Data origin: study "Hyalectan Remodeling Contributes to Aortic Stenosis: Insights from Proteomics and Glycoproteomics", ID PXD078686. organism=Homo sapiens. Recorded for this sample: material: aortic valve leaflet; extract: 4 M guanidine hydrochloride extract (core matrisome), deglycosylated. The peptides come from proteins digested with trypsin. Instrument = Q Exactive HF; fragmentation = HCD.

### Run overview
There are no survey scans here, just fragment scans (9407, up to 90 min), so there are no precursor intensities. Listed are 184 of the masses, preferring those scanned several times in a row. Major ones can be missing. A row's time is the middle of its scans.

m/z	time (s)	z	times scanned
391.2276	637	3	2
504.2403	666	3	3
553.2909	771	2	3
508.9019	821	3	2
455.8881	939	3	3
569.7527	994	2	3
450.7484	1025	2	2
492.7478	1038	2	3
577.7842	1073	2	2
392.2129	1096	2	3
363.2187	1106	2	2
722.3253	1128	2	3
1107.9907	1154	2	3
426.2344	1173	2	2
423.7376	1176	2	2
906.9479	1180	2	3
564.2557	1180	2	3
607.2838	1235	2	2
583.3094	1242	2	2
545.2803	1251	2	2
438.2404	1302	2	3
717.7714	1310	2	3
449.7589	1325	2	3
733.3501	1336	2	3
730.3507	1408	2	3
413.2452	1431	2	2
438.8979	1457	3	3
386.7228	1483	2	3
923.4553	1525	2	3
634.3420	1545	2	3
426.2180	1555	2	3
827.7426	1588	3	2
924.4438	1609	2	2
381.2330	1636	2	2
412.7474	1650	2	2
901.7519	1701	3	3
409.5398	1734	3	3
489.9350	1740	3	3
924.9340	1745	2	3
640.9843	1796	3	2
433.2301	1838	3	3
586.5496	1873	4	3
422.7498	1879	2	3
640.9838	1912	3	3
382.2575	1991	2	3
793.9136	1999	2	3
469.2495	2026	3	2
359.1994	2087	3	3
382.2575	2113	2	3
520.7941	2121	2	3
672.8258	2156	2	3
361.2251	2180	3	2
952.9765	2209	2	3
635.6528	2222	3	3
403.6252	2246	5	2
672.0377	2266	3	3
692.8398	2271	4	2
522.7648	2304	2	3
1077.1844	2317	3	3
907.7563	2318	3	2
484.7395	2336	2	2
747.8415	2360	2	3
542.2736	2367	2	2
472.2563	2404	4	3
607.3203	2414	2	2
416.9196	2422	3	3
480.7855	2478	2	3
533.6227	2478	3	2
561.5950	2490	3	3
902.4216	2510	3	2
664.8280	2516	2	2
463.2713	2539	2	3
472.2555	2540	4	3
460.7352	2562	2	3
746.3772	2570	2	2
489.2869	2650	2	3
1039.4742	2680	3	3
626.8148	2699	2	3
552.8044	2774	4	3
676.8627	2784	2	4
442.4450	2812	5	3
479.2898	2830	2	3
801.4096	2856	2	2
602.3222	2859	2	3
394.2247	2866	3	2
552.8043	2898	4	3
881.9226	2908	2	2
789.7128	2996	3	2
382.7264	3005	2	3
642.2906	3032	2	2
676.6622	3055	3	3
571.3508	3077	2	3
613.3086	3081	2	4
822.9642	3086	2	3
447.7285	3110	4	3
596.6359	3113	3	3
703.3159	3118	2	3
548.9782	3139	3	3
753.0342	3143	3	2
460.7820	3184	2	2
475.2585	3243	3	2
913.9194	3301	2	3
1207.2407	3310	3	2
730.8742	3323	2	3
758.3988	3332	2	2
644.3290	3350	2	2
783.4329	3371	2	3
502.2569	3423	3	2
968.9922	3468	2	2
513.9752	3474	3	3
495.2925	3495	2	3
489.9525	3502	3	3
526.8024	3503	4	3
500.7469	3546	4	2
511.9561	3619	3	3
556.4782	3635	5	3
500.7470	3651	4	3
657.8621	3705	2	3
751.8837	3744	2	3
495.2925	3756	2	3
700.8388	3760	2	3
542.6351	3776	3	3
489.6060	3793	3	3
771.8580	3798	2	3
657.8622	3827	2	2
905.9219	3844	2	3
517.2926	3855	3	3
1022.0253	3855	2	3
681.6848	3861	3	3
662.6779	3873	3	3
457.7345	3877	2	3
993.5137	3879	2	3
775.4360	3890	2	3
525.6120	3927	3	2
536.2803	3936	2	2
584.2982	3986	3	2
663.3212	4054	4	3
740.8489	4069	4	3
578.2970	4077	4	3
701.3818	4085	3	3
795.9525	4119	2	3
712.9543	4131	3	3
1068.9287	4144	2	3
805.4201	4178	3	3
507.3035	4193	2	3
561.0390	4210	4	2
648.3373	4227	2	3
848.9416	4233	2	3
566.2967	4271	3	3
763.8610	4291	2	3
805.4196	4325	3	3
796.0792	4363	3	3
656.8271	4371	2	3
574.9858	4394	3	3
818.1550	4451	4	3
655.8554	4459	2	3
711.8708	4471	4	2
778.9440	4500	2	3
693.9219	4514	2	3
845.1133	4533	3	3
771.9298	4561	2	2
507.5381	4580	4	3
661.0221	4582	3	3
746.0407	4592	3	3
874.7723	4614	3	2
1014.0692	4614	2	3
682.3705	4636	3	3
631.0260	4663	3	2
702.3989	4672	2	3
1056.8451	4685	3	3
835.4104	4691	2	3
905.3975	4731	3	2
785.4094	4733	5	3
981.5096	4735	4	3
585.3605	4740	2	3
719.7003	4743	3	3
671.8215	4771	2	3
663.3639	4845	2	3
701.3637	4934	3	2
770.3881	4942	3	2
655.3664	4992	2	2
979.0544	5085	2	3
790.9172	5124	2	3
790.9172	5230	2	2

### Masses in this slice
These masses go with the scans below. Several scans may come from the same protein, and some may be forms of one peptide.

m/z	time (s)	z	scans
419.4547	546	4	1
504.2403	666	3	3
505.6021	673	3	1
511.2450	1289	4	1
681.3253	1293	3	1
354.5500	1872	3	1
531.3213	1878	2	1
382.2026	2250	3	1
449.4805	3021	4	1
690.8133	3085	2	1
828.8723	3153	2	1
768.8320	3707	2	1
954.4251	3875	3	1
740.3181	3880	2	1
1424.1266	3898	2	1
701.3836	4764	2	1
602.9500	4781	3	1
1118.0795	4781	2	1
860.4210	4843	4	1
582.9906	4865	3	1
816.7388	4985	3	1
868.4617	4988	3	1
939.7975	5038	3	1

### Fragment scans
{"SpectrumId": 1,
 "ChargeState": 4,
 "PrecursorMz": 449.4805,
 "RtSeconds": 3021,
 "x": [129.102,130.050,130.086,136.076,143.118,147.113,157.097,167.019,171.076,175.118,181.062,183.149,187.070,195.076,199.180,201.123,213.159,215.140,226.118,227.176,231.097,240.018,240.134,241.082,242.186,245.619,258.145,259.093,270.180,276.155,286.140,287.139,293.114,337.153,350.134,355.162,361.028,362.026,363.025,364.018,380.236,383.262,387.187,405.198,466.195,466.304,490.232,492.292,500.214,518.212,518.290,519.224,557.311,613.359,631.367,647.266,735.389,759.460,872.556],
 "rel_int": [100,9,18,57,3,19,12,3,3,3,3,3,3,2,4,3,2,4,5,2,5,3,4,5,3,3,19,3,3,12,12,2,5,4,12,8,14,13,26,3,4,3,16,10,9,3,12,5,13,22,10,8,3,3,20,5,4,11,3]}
ID: EDKYEEEIKLLEEK 99%
Fragment annotation: y1 147.113 | y2 276.155 | y3 405.198 | y4 518.290 | y5 631.367 | y6 759.460 | y6++ 380.236 | y7 872.556 | y1-H2O 129.102 | y1-NH3 130.086 | y2-H2O 258.145 | y3-H2O 387.187 | y5-H2O 613.359 | y8-H2O++ 492.292 | y9-NH3++ 557.311 | b3-H2O 355.162 | b5-H2O 647.266 | imm. Y 136.076

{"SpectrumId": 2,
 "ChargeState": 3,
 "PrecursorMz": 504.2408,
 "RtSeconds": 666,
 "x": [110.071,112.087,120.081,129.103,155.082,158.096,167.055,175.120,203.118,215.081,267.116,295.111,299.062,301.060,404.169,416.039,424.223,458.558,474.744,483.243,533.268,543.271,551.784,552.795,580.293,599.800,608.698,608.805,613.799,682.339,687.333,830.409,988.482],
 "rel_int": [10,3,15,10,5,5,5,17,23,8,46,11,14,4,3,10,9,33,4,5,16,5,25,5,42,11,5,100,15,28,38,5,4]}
ID: M(+15.99)FGGPGTASRPSSSR 99%
Fragment annotation: y1 175.120 | y5 533.268 | y8++ 424.223 | y9++ 474.744 | y11++ 551.784 | y12++ 580.293 | y13++ 608.805 | y14++ 682.339 | b2 295.111 | y8-NH3 830.409 | y10-NH3 988.482 | y11-NH3++ 543.271 | y13-H2O++ 599.800 | a2 267.116 | internal GP 155.082 | imm. R-NH3 112.087 | imm. F 120.081

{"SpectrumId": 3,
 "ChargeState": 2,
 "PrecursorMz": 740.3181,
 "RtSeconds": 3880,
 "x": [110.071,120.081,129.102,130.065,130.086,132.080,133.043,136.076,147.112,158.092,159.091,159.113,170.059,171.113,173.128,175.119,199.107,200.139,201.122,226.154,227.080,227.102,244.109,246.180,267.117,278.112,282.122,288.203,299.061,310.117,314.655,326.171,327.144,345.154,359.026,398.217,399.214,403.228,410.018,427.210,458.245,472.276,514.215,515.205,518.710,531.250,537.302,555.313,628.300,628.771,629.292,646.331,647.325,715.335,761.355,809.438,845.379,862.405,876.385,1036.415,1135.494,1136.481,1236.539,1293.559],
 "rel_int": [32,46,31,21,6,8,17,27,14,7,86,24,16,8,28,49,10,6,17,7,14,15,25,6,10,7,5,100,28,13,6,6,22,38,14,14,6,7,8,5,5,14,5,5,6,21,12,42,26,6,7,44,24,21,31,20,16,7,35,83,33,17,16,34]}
ID: WGTVC(+57.02)DDGWDLR 99%
Fragment annotation: y1 175.119 | y2 288.203 | y3 403.228 | y5 646.331 | y6 761.355 | y7 876.385 | y8 1036.415 | y8++ 518.710 | y9 1135.494 | y10 1236.539 | y11 1293.559 | b2 244.109 | b3 345.154 | y1-NH3 158.092 | b3-H2O 327.144 | internal TV-CO 173.128 | internal TV 201.122 | imm. C(cam) 133.043 | imm. W 159.091

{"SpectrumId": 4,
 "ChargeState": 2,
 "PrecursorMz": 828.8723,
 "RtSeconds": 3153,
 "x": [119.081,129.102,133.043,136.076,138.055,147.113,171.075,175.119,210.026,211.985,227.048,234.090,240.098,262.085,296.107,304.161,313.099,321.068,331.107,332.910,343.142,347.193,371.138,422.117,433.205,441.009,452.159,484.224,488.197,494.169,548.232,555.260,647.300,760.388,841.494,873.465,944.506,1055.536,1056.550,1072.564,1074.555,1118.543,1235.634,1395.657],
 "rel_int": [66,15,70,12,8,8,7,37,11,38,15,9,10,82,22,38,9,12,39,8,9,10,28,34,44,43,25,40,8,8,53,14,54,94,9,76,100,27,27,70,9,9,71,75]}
ID: TC(+57.02)C(+57.02)YQALLVDEER 99%
Fragment annotation: y1 175.119 | y2 304.161 | y3 433.205 | y4 548.232 | y5 647.300 | y6 760.388 | y7 873.465 | y8 944.506 | y9 1072.564 | y10 1235.634 | y11 1395.657 | b2 262.085 | b3 422.117 | y9-NH3 1055.536 | a2 234.090 | internal C(+57.02)C(+57.02) 321.068 | internal C(+57.02)YQ 452.159 | imm. C(cam) 133.043 | imm. Y 136.076

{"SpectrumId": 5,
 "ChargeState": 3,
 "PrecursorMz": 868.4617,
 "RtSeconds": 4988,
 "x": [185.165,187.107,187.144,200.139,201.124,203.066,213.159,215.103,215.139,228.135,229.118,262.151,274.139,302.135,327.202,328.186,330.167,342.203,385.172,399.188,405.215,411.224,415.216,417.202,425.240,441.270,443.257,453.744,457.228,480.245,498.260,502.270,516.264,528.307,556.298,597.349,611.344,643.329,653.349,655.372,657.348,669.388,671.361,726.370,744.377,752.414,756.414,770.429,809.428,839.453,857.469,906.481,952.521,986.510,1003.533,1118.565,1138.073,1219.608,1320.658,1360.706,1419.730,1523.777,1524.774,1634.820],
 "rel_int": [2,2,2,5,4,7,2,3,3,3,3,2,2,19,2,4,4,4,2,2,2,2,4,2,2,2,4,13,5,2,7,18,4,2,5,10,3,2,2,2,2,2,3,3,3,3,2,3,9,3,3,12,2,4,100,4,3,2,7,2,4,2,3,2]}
ID: SDVLTLDILDVVTTDPPPDVHVSR 90%
Fragment annotation: y2 262.151 | y5 597.349 | y7 809.428 | y7++ 405.215 | y8 906.481 | y8++ 453.744 | y9 1003.533 | y9++ 502.270 | y10 1118.565 | y11 1219.608 | y12 1320.658 | y13 1419.730 | b2 203.066 | b3 302.135 | b4 415.216 | b5 516.264 | b7 744.377 | b8 857.469 | y9-NH3 986.510 | b5-H2O 498.260 | b6-H2O 611.344 | b7-H2O 726.370 | b8-H2O 839.453 | a3 274.139 | internal VL-CO 185.165 | internal VS 187.107 | internal LT-CO 187.144 | internal VT 201.124 | internal VL 213.159 | internal DV 215.103 | internal LT 215.139 | internal LD 229.118 | internal DVL 328.186 | internal TLD 330.167 | internal LDI 342.203 | internal VTTD 417.202 | internal ILDV 441.270 | internal DILD 457.228

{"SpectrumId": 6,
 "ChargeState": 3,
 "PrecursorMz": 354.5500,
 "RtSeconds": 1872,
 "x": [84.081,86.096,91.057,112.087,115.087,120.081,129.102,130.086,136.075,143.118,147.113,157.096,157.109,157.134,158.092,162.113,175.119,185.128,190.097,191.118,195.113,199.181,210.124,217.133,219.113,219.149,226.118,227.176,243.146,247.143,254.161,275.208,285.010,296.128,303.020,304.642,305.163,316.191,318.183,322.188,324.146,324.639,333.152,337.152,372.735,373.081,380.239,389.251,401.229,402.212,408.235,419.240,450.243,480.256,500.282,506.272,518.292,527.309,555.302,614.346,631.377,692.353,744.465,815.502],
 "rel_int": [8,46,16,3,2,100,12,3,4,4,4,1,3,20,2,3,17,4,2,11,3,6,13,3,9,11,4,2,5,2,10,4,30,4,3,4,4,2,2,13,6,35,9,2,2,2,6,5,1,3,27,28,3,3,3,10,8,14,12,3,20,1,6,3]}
ID: VFAILENKK 99%
Fragment annotation: y1 147.113 | y2 275.208 | y3 389.251 | y4 518.292 | y5 631.377 | y5++ 316.191 | y6 744.465 | y6++ 372.735 | y7 815.502 | b2 247.143 | b3 318.183 | y1-H2O 129.102 | y1-NH3 130.086 | y4-H2O 500.282 | y5-NH3 614.346 | a2 219.149 | imm. K-NH3 84.081 | imm. L/I 86.096 | imm. F 120.081

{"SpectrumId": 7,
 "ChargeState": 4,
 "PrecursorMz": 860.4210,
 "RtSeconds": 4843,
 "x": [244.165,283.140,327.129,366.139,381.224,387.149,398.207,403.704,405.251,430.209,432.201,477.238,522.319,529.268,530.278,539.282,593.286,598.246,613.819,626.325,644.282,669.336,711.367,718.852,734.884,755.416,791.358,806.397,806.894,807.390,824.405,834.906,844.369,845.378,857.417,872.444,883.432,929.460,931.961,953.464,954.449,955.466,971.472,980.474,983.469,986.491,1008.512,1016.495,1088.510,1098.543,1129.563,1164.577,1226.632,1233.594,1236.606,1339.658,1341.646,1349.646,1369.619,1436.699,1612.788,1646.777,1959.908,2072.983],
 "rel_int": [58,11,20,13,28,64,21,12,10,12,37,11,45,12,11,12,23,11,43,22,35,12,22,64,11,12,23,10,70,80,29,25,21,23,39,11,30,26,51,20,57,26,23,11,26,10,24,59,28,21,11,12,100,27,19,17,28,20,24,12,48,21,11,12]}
ID: QTNVLMHFPLSLESQTPSSDPLSC(+57.02)QFLHPK 90%
Fragment annotation: y2 244.165 | y3 381.224 | y7 929.460 | y8 1016.495 | y9 1129.563 | y10 1226.632 | y10++ 613.819 | y11 1341.646 | y14 1612.788 | y14++ 806.894 | y15++ 857.417 | y23+++ 872.444 | b7 824.405 | b8 971.472 | b29++ 1646.777 | b3-NH3 327.129 | b5-NH3 539.282 | b6-H2O 669.336 | b7-H2O 806.397 | b7-NH3 807.390 | b7-H2O++ 403.704 | b8-H2O 953.464 | b8-NH3 954.449 | b8-H2O++ 477.238 | b10-NH3 1164.577 | internal PSSD 387.149

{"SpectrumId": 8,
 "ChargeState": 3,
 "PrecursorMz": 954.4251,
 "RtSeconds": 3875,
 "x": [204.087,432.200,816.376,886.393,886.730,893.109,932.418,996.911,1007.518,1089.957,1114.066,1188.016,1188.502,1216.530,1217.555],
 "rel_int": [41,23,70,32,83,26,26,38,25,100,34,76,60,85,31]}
ID: FGPGAGPVWMDDVGC(+57.02)GGGEQALRDC(+57.02)PR 60%
Fragment annotation: y3 432.200 | y15++ 816.376 | y18++ 996.911 | y19++ 1089.957 | y21++ 1188.016 | y22++ 1216.530 | y25+++ 886.393 | y25+++ isotope 886.730

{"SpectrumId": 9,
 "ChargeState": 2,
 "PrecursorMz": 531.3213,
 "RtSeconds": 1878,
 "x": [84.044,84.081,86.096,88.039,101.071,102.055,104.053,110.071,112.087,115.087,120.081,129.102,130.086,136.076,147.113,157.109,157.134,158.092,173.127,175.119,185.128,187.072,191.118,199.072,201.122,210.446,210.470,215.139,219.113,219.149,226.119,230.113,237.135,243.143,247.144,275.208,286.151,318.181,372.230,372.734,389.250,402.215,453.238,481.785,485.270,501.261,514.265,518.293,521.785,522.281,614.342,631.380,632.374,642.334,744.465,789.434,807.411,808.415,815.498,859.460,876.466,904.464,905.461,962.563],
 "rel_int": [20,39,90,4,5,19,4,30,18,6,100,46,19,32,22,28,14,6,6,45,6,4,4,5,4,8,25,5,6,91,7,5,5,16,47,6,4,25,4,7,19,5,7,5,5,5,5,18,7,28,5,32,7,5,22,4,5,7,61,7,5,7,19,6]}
The same neutral mass as scan 6, at another charge and at about the same time. Recurring here: that scan's y1, y2, y3, y4, y5, y6, y6++ and y7.
ID: VFAILENKK 99%
Fragment annotation: y1 147.113 | y2 275.208 | y3 389.250 | y4 518.293 | y5 631.380 | y6 744.465 | y6++ 372.734 | y7 815.498 | y8 962.563 | y8++ 481.785 | b2 247.144 | b3 318.181 | y1-H2O 129.102 | y1-NH3 130.086 | a2 219.149 | internal AI-CO 157.134 | internal AI 185.128 | internal FA-CO 191.118 | internal FA 219.113 | internal NK 243.143 | internal LENK 485.270 | imm. E-H2O 84.044 | imm. K-NH3 84.081 | imm. L/I 86.096 | imm. E 102.055 | imm. F 120.081

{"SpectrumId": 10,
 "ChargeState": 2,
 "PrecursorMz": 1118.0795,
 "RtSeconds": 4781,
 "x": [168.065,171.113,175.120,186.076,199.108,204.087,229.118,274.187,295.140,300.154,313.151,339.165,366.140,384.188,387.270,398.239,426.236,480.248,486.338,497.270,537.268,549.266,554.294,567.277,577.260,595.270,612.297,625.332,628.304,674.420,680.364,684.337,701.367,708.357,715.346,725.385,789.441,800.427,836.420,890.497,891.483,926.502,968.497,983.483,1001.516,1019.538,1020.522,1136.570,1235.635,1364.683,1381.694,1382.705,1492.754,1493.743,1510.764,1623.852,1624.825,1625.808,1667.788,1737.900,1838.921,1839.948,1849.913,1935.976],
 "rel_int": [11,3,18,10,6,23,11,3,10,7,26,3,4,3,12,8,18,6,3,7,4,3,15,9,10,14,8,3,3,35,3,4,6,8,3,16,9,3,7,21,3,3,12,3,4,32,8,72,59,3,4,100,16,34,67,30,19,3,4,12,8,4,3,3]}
ID: LDAPTNLQFVNETDSTVLVR with an M+3 precursor 55%; alternatively LDAPTNLQFVN(+0.98)ETDSTVLVR with an M+2 precursor 40%; alternatively LDAPTNLQ(+0.98)FVNETDSTVLVR with an M+2 precursor 5%
Deamidation and a 13C precursor both add about 1 Da.
Fragment annotation for the first candidate: y1 175.120 | y2 274.187 | y3 387.270 | y4 486.338 | y6 674.420 | y7 789.441 | y8 890.497 | y9 1019.538 | b2 229.118 | b3 300.154 | b6 612.297 | b7 725.385 | y9-H2O 1001.516 | b5-H2O 480.248 | b6-NH3 595.270 | b7-NH3 708.357 | b8-NH3 836.420 | b9-NH3 983.483 | internal PTN-H2O 295.140 | internal PTN 313.151 | internal APTN 384.188 | internal PTNL 426.236 | internal PTNLQ 554.294

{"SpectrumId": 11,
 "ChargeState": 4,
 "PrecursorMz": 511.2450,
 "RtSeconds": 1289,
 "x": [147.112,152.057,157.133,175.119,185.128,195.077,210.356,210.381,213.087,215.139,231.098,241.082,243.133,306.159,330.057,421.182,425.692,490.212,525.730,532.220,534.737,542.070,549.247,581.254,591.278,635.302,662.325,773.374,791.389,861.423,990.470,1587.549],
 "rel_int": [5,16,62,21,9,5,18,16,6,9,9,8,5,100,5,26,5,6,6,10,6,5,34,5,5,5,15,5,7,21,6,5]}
ID: ALEEETKNHEAQIQDMR 99%
Fragment annotation: y1 175.119 | y2 306.159 | y3 421.182 | y4 549.247 | y5 662.325 | y7 861.423 | y8 990.470 | b2 185.128 | b10++ 591.278 | y4-NH3 532.220 | y6-NH3 773.374 | y13-H2O++ 791.389 | a2 157.133 | internal ET-H2O 213.087 | internal LE-CO 215.139 | internal ET 231.098 | internal LE 243.133

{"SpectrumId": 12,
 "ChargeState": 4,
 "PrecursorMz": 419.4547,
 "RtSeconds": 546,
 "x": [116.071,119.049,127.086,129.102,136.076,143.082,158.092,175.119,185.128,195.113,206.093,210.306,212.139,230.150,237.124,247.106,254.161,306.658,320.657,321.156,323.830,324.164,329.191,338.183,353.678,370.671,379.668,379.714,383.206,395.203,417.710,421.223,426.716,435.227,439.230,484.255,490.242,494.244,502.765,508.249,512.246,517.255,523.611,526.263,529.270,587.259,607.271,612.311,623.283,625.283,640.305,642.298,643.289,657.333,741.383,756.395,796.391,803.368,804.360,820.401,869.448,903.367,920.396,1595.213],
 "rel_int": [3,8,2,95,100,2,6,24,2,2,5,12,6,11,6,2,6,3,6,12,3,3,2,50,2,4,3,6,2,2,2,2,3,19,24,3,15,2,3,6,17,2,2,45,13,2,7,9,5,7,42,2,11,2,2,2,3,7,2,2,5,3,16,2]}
ID: TYSRRTSSHSSSYR 90%
Fragment annotation: y1 175.119 | y2 338.183 | y4 512.246 | b4 508.249 | b6++ 383.206 | b7++ 426.716 | y1-NH3 158.092 | y2-NH3 321.156 | y4-H2O 494.244 | b2-H2O 247.106 | b4-H2O 490.242 | b5-NH3++ 324.164 | b7-H2O++ 417.710 | a2 237.124 | imm. Y 136.076

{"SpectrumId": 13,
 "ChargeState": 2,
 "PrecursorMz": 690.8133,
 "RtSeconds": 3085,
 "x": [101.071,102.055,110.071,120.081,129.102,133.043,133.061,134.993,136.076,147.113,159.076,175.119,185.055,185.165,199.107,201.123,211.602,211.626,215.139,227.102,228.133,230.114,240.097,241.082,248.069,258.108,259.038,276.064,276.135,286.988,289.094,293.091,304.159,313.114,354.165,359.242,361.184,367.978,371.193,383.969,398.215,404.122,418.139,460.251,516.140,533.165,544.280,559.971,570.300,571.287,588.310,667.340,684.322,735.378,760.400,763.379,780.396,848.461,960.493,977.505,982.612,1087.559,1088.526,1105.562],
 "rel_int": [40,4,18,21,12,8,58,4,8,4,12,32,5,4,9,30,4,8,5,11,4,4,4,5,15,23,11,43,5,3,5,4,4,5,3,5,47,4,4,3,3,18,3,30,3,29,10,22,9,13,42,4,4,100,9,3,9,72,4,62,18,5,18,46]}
ID: DC(+57.02)QELFQVGER 99%
Fragment annotation: y1 175.119 | y2 304.159 | y3 361.184 | y4 460.251 | y5 588.310 | y6 735.378 | y7 848.461 | y8 977.505 | y9 1105.562 | b2 276.064 | b3 404.122 | b4 533.165 | y5-H2O 570.300 | y5-NH3 571.287 | y9-H2O 1087.559 | y9-NH3 1088.526 | y9-H2O++ 544.280 | b4-NH3 516.140 | a2 248.069 | internal QV 228.133 | internal QE-CO 230.114 | internal QE-H2O 240.097 | internal QE 258.108 | internal FQ 276.135 | internal C(+57.02)Q 289.094 | internal QEL 371.193 | internal C(+57.02)QE 418.139 | imm. Q 101.071 | imm. E 102.055 | imm. F 120.081 | imm. C(cam) 133.043

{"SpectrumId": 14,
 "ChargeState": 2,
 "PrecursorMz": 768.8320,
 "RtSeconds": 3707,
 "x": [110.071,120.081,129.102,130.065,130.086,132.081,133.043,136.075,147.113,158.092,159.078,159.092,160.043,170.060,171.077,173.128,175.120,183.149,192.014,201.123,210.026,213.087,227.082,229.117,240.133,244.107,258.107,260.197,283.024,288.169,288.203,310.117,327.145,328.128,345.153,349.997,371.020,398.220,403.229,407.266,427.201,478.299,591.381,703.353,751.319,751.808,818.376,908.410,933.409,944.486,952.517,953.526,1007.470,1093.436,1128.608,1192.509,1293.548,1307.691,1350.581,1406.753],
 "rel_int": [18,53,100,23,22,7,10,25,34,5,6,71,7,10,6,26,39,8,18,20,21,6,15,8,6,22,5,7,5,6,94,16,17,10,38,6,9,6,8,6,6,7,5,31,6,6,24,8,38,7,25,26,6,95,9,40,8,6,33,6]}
ID: WGTVC(+57.02)DDNWDLR 99%
Fragment annotation: y1 175.120 | y2 288.203 | y3 403.229 | y5 703.353 | y6 818.376 | y7 933.409 | y8 1093.436 | y9 1192.509 | y10 1293.548 | y11 1350.581 | b2 244.107 | b3 345.153 | y1-NH3 158.092 | b3-H2O 327.145 | internal GT 159.078 | internal TV-CO 173.128 | internal TV 201.123 | internal DL 229.117 | imm. C(cam) 133.043 | imm. W 159.092

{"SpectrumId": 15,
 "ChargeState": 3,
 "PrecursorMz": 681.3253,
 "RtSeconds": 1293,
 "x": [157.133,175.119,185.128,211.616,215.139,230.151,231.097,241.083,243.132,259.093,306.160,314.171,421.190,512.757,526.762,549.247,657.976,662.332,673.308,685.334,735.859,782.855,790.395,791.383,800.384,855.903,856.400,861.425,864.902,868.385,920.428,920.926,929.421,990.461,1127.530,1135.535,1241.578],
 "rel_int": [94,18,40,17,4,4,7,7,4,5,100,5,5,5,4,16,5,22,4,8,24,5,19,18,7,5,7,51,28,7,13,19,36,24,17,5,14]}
The same neutral mass as scan 11, in a different charge state and at about the same time. The peaks in common include that scan's b2, y1, y2, y3, y4, y5, y7 and y8.
ID: ALEEETKNHEAQIQDMR 99%
Fragment annotation: y1 175.119 | y2 306.160 | y3 421.190 | y4 549.247 | y5 662.332 | y6 790.395 | y7 861.425 | y8 990.461 | y9 1127.530 | y10 1241.578 | y11++ 685.334 | y12++ 735.859 | y13++ 800.384 | y14++ 864.902 | y15++ 929.421 | b2 185.128 | b3 314.171 | b6 673.308 | b9++ 526.762 | y13-H2O++ 791.383 | y14-H2O++ 855.903 | y14-NH3++ 856.400 | y15-H2O++ 920.428 | y15-NH3++ 920.926 | a2 157.133 | internal LE-CO 215.139 | internal TK 230.151 | internal ET 231.097 | internal EE-H2O 241.083 | internal LE 243.132 | internal EE 259.093

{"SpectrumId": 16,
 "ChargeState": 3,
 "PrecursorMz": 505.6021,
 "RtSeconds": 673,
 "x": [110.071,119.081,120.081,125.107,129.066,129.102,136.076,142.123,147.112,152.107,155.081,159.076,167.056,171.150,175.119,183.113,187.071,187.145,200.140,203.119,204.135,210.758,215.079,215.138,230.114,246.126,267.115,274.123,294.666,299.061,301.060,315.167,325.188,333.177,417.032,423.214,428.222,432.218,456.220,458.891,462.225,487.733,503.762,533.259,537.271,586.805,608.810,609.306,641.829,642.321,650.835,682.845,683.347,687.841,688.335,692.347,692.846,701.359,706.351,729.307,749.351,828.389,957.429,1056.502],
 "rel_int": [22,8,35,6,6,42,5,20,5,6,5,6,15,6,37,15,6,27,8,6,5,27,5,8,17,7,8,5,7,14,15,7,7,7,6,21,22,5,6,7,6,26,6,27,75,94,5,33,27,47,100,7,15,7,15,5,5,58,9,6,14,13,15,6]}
ID: LTQVVEQERQER 99%
Fragment annotation: y1 175.119 | y3 432.218 | y4++ 294.666 | y6++ 423.214 | y7++ 487.733 | y8++ 537.271 | y9++ 586.805 | y10++ 650.835 | y11++ 701.359 | b2 215.138 | y6-NH3 828.389 | y7-NH3 957.429 | y8-NH3 1056.502 | y10-H2O++ 641.829 | y10-NH3++ 642.321 | y11-H2O++ 692.347 | y11-NH3++ 692.846 | b3-H2O 325.188 | a2 187.145 | internal TQ 230.114

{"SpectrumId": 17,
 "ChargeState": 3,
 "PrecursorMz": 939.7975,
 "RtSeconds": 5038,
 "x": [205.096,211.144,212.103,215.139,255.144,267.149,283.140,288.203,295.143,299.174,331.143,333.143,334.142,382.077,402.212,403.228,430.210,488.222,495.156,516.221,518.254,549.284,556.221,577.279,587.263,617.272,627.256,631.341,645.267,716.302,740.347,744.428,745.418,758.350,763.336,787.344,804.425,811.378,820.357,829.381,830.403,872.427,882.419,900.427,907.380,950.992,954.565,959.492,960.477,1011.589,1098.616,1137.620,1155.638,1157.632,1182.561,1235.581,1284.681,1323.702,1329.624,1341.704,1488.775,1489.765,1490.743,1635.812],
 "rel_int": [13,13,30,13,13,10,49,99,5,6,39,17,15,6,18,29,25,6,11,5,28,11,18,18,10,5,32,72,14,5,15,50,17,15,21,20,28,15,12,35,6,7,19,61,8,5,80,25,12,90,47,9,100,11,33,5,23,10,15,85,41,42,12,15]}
ID: ELGC(+57.02)GGALAAPGGAFFGEGSGPIILDDLR 99%
Fragment annotation: y2 288.203 | y3 403.228 | y4 518.254 | y5 631.341 | y6 744.428 | y8 954.565 | y9 1011.589 | y10 1098.616 | y11 1155.638 | y12 1284.681 | y13 1341.704 | y14 1488.775 | y19++ 959.492 | b7 645.267 | b8 758.350 | b9 829.381 | b10 900.427 | b14 1182.561 | b15 1329.624 | y11-H2O 1137.620 | y13-H2O 1323.702 | b6-H2O 556.221 | b7-H2O 627.256 | b8-H2O 740.347 | b9-H2O 811.378 | b10-H2O 882.419 | a2 215.139 | a7 617.272 | a10 872.427 | internal FG 205.096 | internal PI 211.144 | internal PGG 212.103 | internal FF-CO 267.149 | internal APGG 283.140 | internal FF 295.143 | internal GGAL 299.174 | internal LGC(+57.02) 331.143 | internal FGE 334.142 | internal PGGAF 430.210 | internal PGGAFF 577.279

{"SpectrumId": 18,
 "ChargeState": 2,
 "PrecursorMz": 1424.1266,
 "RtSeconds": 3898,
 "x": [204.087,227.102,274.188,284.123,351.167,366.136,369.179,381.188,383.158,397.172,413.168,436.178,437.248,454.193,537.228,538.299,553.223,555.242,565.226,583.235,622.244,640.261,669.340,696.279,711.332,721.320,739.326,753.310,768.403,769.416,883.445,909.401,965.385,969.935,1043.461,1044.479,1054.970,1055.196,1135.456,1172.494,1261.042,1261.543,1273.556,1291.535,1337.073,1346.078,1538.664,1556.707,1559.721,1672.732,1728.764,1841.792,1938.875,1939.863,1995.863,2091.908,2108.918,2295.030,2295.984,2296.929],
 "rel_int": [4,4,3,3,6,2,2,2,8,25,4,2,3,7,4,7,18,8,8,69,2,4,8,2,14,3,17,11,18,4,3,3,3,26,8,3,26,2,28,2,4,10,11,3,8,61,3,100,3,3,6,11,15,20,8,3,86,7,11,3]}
ID: not identified

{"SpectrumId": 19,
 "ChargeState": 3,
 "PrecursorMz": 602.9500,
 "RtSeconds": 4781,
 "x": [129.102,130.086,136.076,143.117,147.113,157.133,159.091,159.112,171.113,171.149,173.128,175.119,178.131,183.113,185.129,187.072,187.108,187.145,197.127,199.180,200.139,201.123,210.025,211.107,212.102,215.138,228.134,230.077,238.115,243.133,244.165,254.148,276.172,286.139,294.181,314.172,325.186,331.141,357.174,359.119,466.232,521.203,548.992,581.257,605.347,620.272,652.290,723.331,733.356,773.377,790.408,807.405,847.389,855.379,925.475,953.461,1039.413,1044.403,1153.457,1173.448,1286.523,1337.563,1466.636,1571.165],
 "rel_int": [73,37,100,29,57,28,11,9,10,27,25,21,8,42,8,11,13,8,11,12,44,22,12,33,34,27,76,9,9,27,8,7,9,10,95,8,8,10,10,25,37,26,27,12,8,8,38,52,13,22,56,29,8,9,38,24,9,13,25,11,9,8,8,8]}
ID: no confident match

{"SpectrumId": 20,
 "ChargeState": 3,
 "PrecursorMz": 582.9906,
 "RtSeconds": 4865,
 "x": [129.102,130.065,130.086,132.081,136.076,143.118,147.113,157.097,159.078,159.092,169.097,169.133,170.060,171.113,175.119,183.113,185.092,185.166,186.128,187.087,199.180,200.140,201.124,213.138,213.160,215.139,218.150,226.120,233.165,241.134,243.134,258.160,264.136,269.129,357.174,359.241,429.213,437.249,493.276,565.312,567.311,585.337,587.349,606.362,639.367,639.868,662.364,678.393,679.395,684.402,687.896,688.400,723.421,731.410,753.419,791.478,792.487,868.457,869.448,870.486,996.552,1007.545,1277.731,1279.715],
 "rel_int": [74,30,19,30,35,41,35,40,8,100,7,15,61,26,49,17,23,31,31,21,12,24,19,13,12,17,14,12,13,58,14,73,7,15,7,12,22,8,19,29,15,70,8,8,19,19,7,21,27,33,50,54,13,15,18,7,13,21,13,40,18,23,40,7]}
ID: WVSPPALKDFLFQAK 99%
Fragment annotation: y1 147.113 | y2 218.150 | y4 493.276 | y5 606.362 | y7 868.457 | y8 996.552 | y11 1277.731 | y11++ 639.367 | y12++ 687.896 | y13++ 731.410 | y1-H2O 129.102 | y1-NH3 130.086 | y2-H2O 200.140 | y2-NH3 201.124 | a2 258.160 | imm. W 159.092 | y11++ isotope 639.868 | y12++ isotope 688.400

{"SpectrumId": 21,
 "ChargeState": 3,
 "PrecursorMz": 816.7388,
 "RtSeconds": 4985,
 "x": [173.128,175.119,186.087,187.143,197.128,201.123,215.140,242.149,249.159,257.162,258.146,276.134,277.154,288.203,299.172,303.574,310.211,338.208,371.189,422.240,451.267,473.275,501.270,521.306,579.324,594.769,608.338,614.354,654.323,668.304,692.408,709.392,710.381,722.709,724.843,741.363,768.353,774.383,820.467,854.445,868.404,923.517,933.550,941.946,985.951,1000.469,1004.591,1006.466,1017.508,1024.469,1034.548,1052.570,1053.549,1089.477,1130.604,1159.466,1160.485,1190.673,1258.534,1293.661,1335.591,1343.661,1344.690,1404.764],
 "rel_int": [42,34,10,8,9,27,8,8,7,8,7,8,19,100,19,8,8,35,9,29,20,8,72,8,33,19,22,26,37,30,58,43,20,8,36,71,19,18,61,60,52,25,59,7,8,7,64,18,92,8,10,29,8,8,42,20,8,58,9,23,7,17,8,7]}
ID: NALEEAGC(+57.02)QADVWALQLQLYR 99%
Fragment annotation: y1 175.119 | y3 451.267 | y4 579.324 | y5 692.408 | y6 820.467 | y7 933.550 | y8 1004.591 | y9 1190.673 | y11 1404.764 | b2 186.087 | b3 299.172 | b11 1159.466 | b12 1258.534

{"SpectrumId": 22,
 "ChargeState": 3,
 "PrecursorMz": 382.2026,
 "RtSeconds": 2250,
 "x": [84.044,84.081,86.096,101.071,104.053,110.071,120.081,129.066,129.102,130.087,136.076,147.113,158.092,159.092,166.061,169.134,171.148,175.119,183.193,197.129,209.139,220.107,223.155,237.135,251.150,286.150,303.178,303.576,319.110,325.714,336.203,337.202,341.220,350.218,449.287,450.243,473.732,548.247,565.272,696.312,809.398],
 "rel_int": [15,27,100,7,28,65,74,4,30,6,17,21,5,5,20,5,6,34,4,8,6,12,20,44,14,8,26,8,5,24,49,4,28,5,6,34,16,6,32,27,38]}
ID: VVHIMDFQR 99%
Fragment annotation: y1 175.119 | y2 303.178 | y3 450.243 | y4 565.272 | y5 696.312 | y6 809.398 | y7++ 473.732 | b3 336.203 | b4 449.287 | y1-NH3 158.092 | y2-NH3 286.150 | y4-NH3 548.247 | a2 171.148 | internal VH-CO 209.139 | internal HI-CO 223.155 | internal VH 237.135 | internal HI 251.150 | internal VHI 350.218 | imm. Q-NH3 84.044 | imm. L/I 86.096 | imm. Q 101.071 | imm. M 104.053 | imm. H 110.071 | imm. F 120.081

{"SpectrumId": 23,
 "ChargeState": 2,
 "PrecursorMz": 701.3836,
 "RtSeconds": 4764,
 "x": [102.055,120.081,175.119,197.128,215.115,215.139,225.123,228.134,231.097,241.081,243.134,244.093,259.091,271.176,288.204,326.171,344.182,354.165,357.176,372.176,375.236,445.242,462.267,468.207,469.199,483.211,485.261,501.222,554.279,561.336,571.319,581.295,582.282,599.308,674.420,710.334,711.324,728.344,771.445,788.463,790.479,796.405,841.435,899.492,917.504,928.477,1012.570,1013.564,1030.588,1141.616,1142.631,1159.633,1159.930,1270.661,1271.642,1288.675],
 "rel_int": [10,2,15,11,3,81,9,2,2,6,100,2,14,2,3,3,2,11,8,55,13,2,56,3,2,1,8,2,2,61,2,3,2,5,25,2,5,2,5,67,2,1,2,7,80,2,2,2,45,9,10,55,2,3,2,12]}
ID: LEELENLVSSLR 99%
Fragment annotation: y1 175.119 | y2 288.204 | y3 375.236 | y4 462.267 | y5 561.336 | y6 674.420 | y7 788.463 | y8 917.504 | y9 1030.588 | y10 1159.633 | y11 1288.675 | b2 243.134 | b3 372.176 | b4 485.261 | b6 728.344 | b7 841.435 | y2-NH3 271.176 | y4-NH3 445.242 | y8-H2O 899.492 | y9-H2O 1012.570 | y9-NH3 1013.564 | y10-H2O 1141.616 | y10-H2O++ 571.319 | y11-H2O 1270.661 | y11-NH3 1271.642 | b2-H2O 225.123 | b3-H2O 354.165 | b6-H2O 710.334 | b6-NH3 711.324 | a2 215.139 | a3 344.182 | internal NL 228.134 | internal EE-CO 231.097 | internal EE-H2O 241.081 | internal EN 244.093 | internal EE 259.091 | internal LEN 357.176 | internal EELE 501.222 | imm. E 102.055

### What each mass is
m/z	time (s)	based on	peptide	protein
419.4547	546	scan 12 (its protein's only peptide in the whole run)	TYSRRTSSHSSSYR	SETD2 (rests on one peptide)
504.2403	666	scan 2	M(+15.99)FGGPGTASRPSSSR	VIM
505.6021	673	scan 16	LTQVVEQERQER	SSC5D
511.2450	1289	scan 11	ALEEETKNHEAQIQDMR	MYH10
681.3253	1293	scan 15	ALEEETKNHEAQIQDMR	MYH10
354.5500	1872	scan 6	VFAILENKK	TNC
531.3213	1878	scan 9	VFAILENKK	TNC
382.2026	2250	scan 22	VVHIMDFQR	MATR3
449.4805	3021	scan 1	EDKYEEEIKLLEEK	TPM2
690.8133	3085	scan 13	DC(+57.02)QELFQVGER	ANGPTL4
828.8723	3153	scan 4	TC(+57.02)C(+57.02)YQALLVDEER	SEMA3B
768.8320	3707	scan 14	WGTVC(+57.02)DDNWDLR	SSC5D
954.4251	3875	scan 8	FGPGAGPVWMDDVGC(+57.02)GGGEQALRDC(+57.02)PR (uncertain)	SSC5D, if the peptide is right
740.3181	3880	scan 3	WGTVC(+57.02)DDGWDLR	SSC5D
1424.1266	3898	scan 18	unknown	-
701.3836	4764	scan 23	LEELENLVSSLR	TNC
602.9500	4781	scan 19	unknown	-
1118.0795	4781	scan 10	LDAPTNLQFVNETDSTVLVR with an M+3 precursor (uncertain)	FN1
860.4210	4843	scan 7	QTNVLMHFPLSLESQTPSSDPLSC(+57.02)QFLHPK	APOF
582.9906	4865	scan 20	WVSPPALKDFLFQAK	CRLF1
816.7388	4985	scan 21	NALEEAGC(+57.02)QADVWALQLQLYR	APOF
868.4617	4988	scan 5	SDVLTLDILDVVTTDPPPDVHVSR	CRLF1
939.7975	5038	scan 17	ELGC(+57.02)GGALAAPGGAFFGEGSGPIILDDLR	SSC5D

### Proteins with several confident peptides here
- Scans 3, 14, 16 and 17: 4 peptides of Soluble scavenger receptor cysteine-rich domain-containing protein SSC5D (SSC5D, A1L4H1). These scans cover residues 41-52, 344-372, 793-804 and 1507-1518 of its 1573 residues. Scan 8 may belong here too.
- Scans 5 and 20: 2 peptides of Cytokine receptor-like factor 1 (CRLF1, O75462). These scans cover residues 222-245 and 257-271 of its 422 residues.
- Scans 6, 9 and 23: 2 peptides of Tenascin (TNC, P24821). These scans cover residues 126-137 and 692-700 of its 2201 residues.
- Scans 7 and 21: 2 peptides of Apolipoprotein F (APOF, Q13790). These scans cover residues 42-71 and 93-113 of its 326 residues.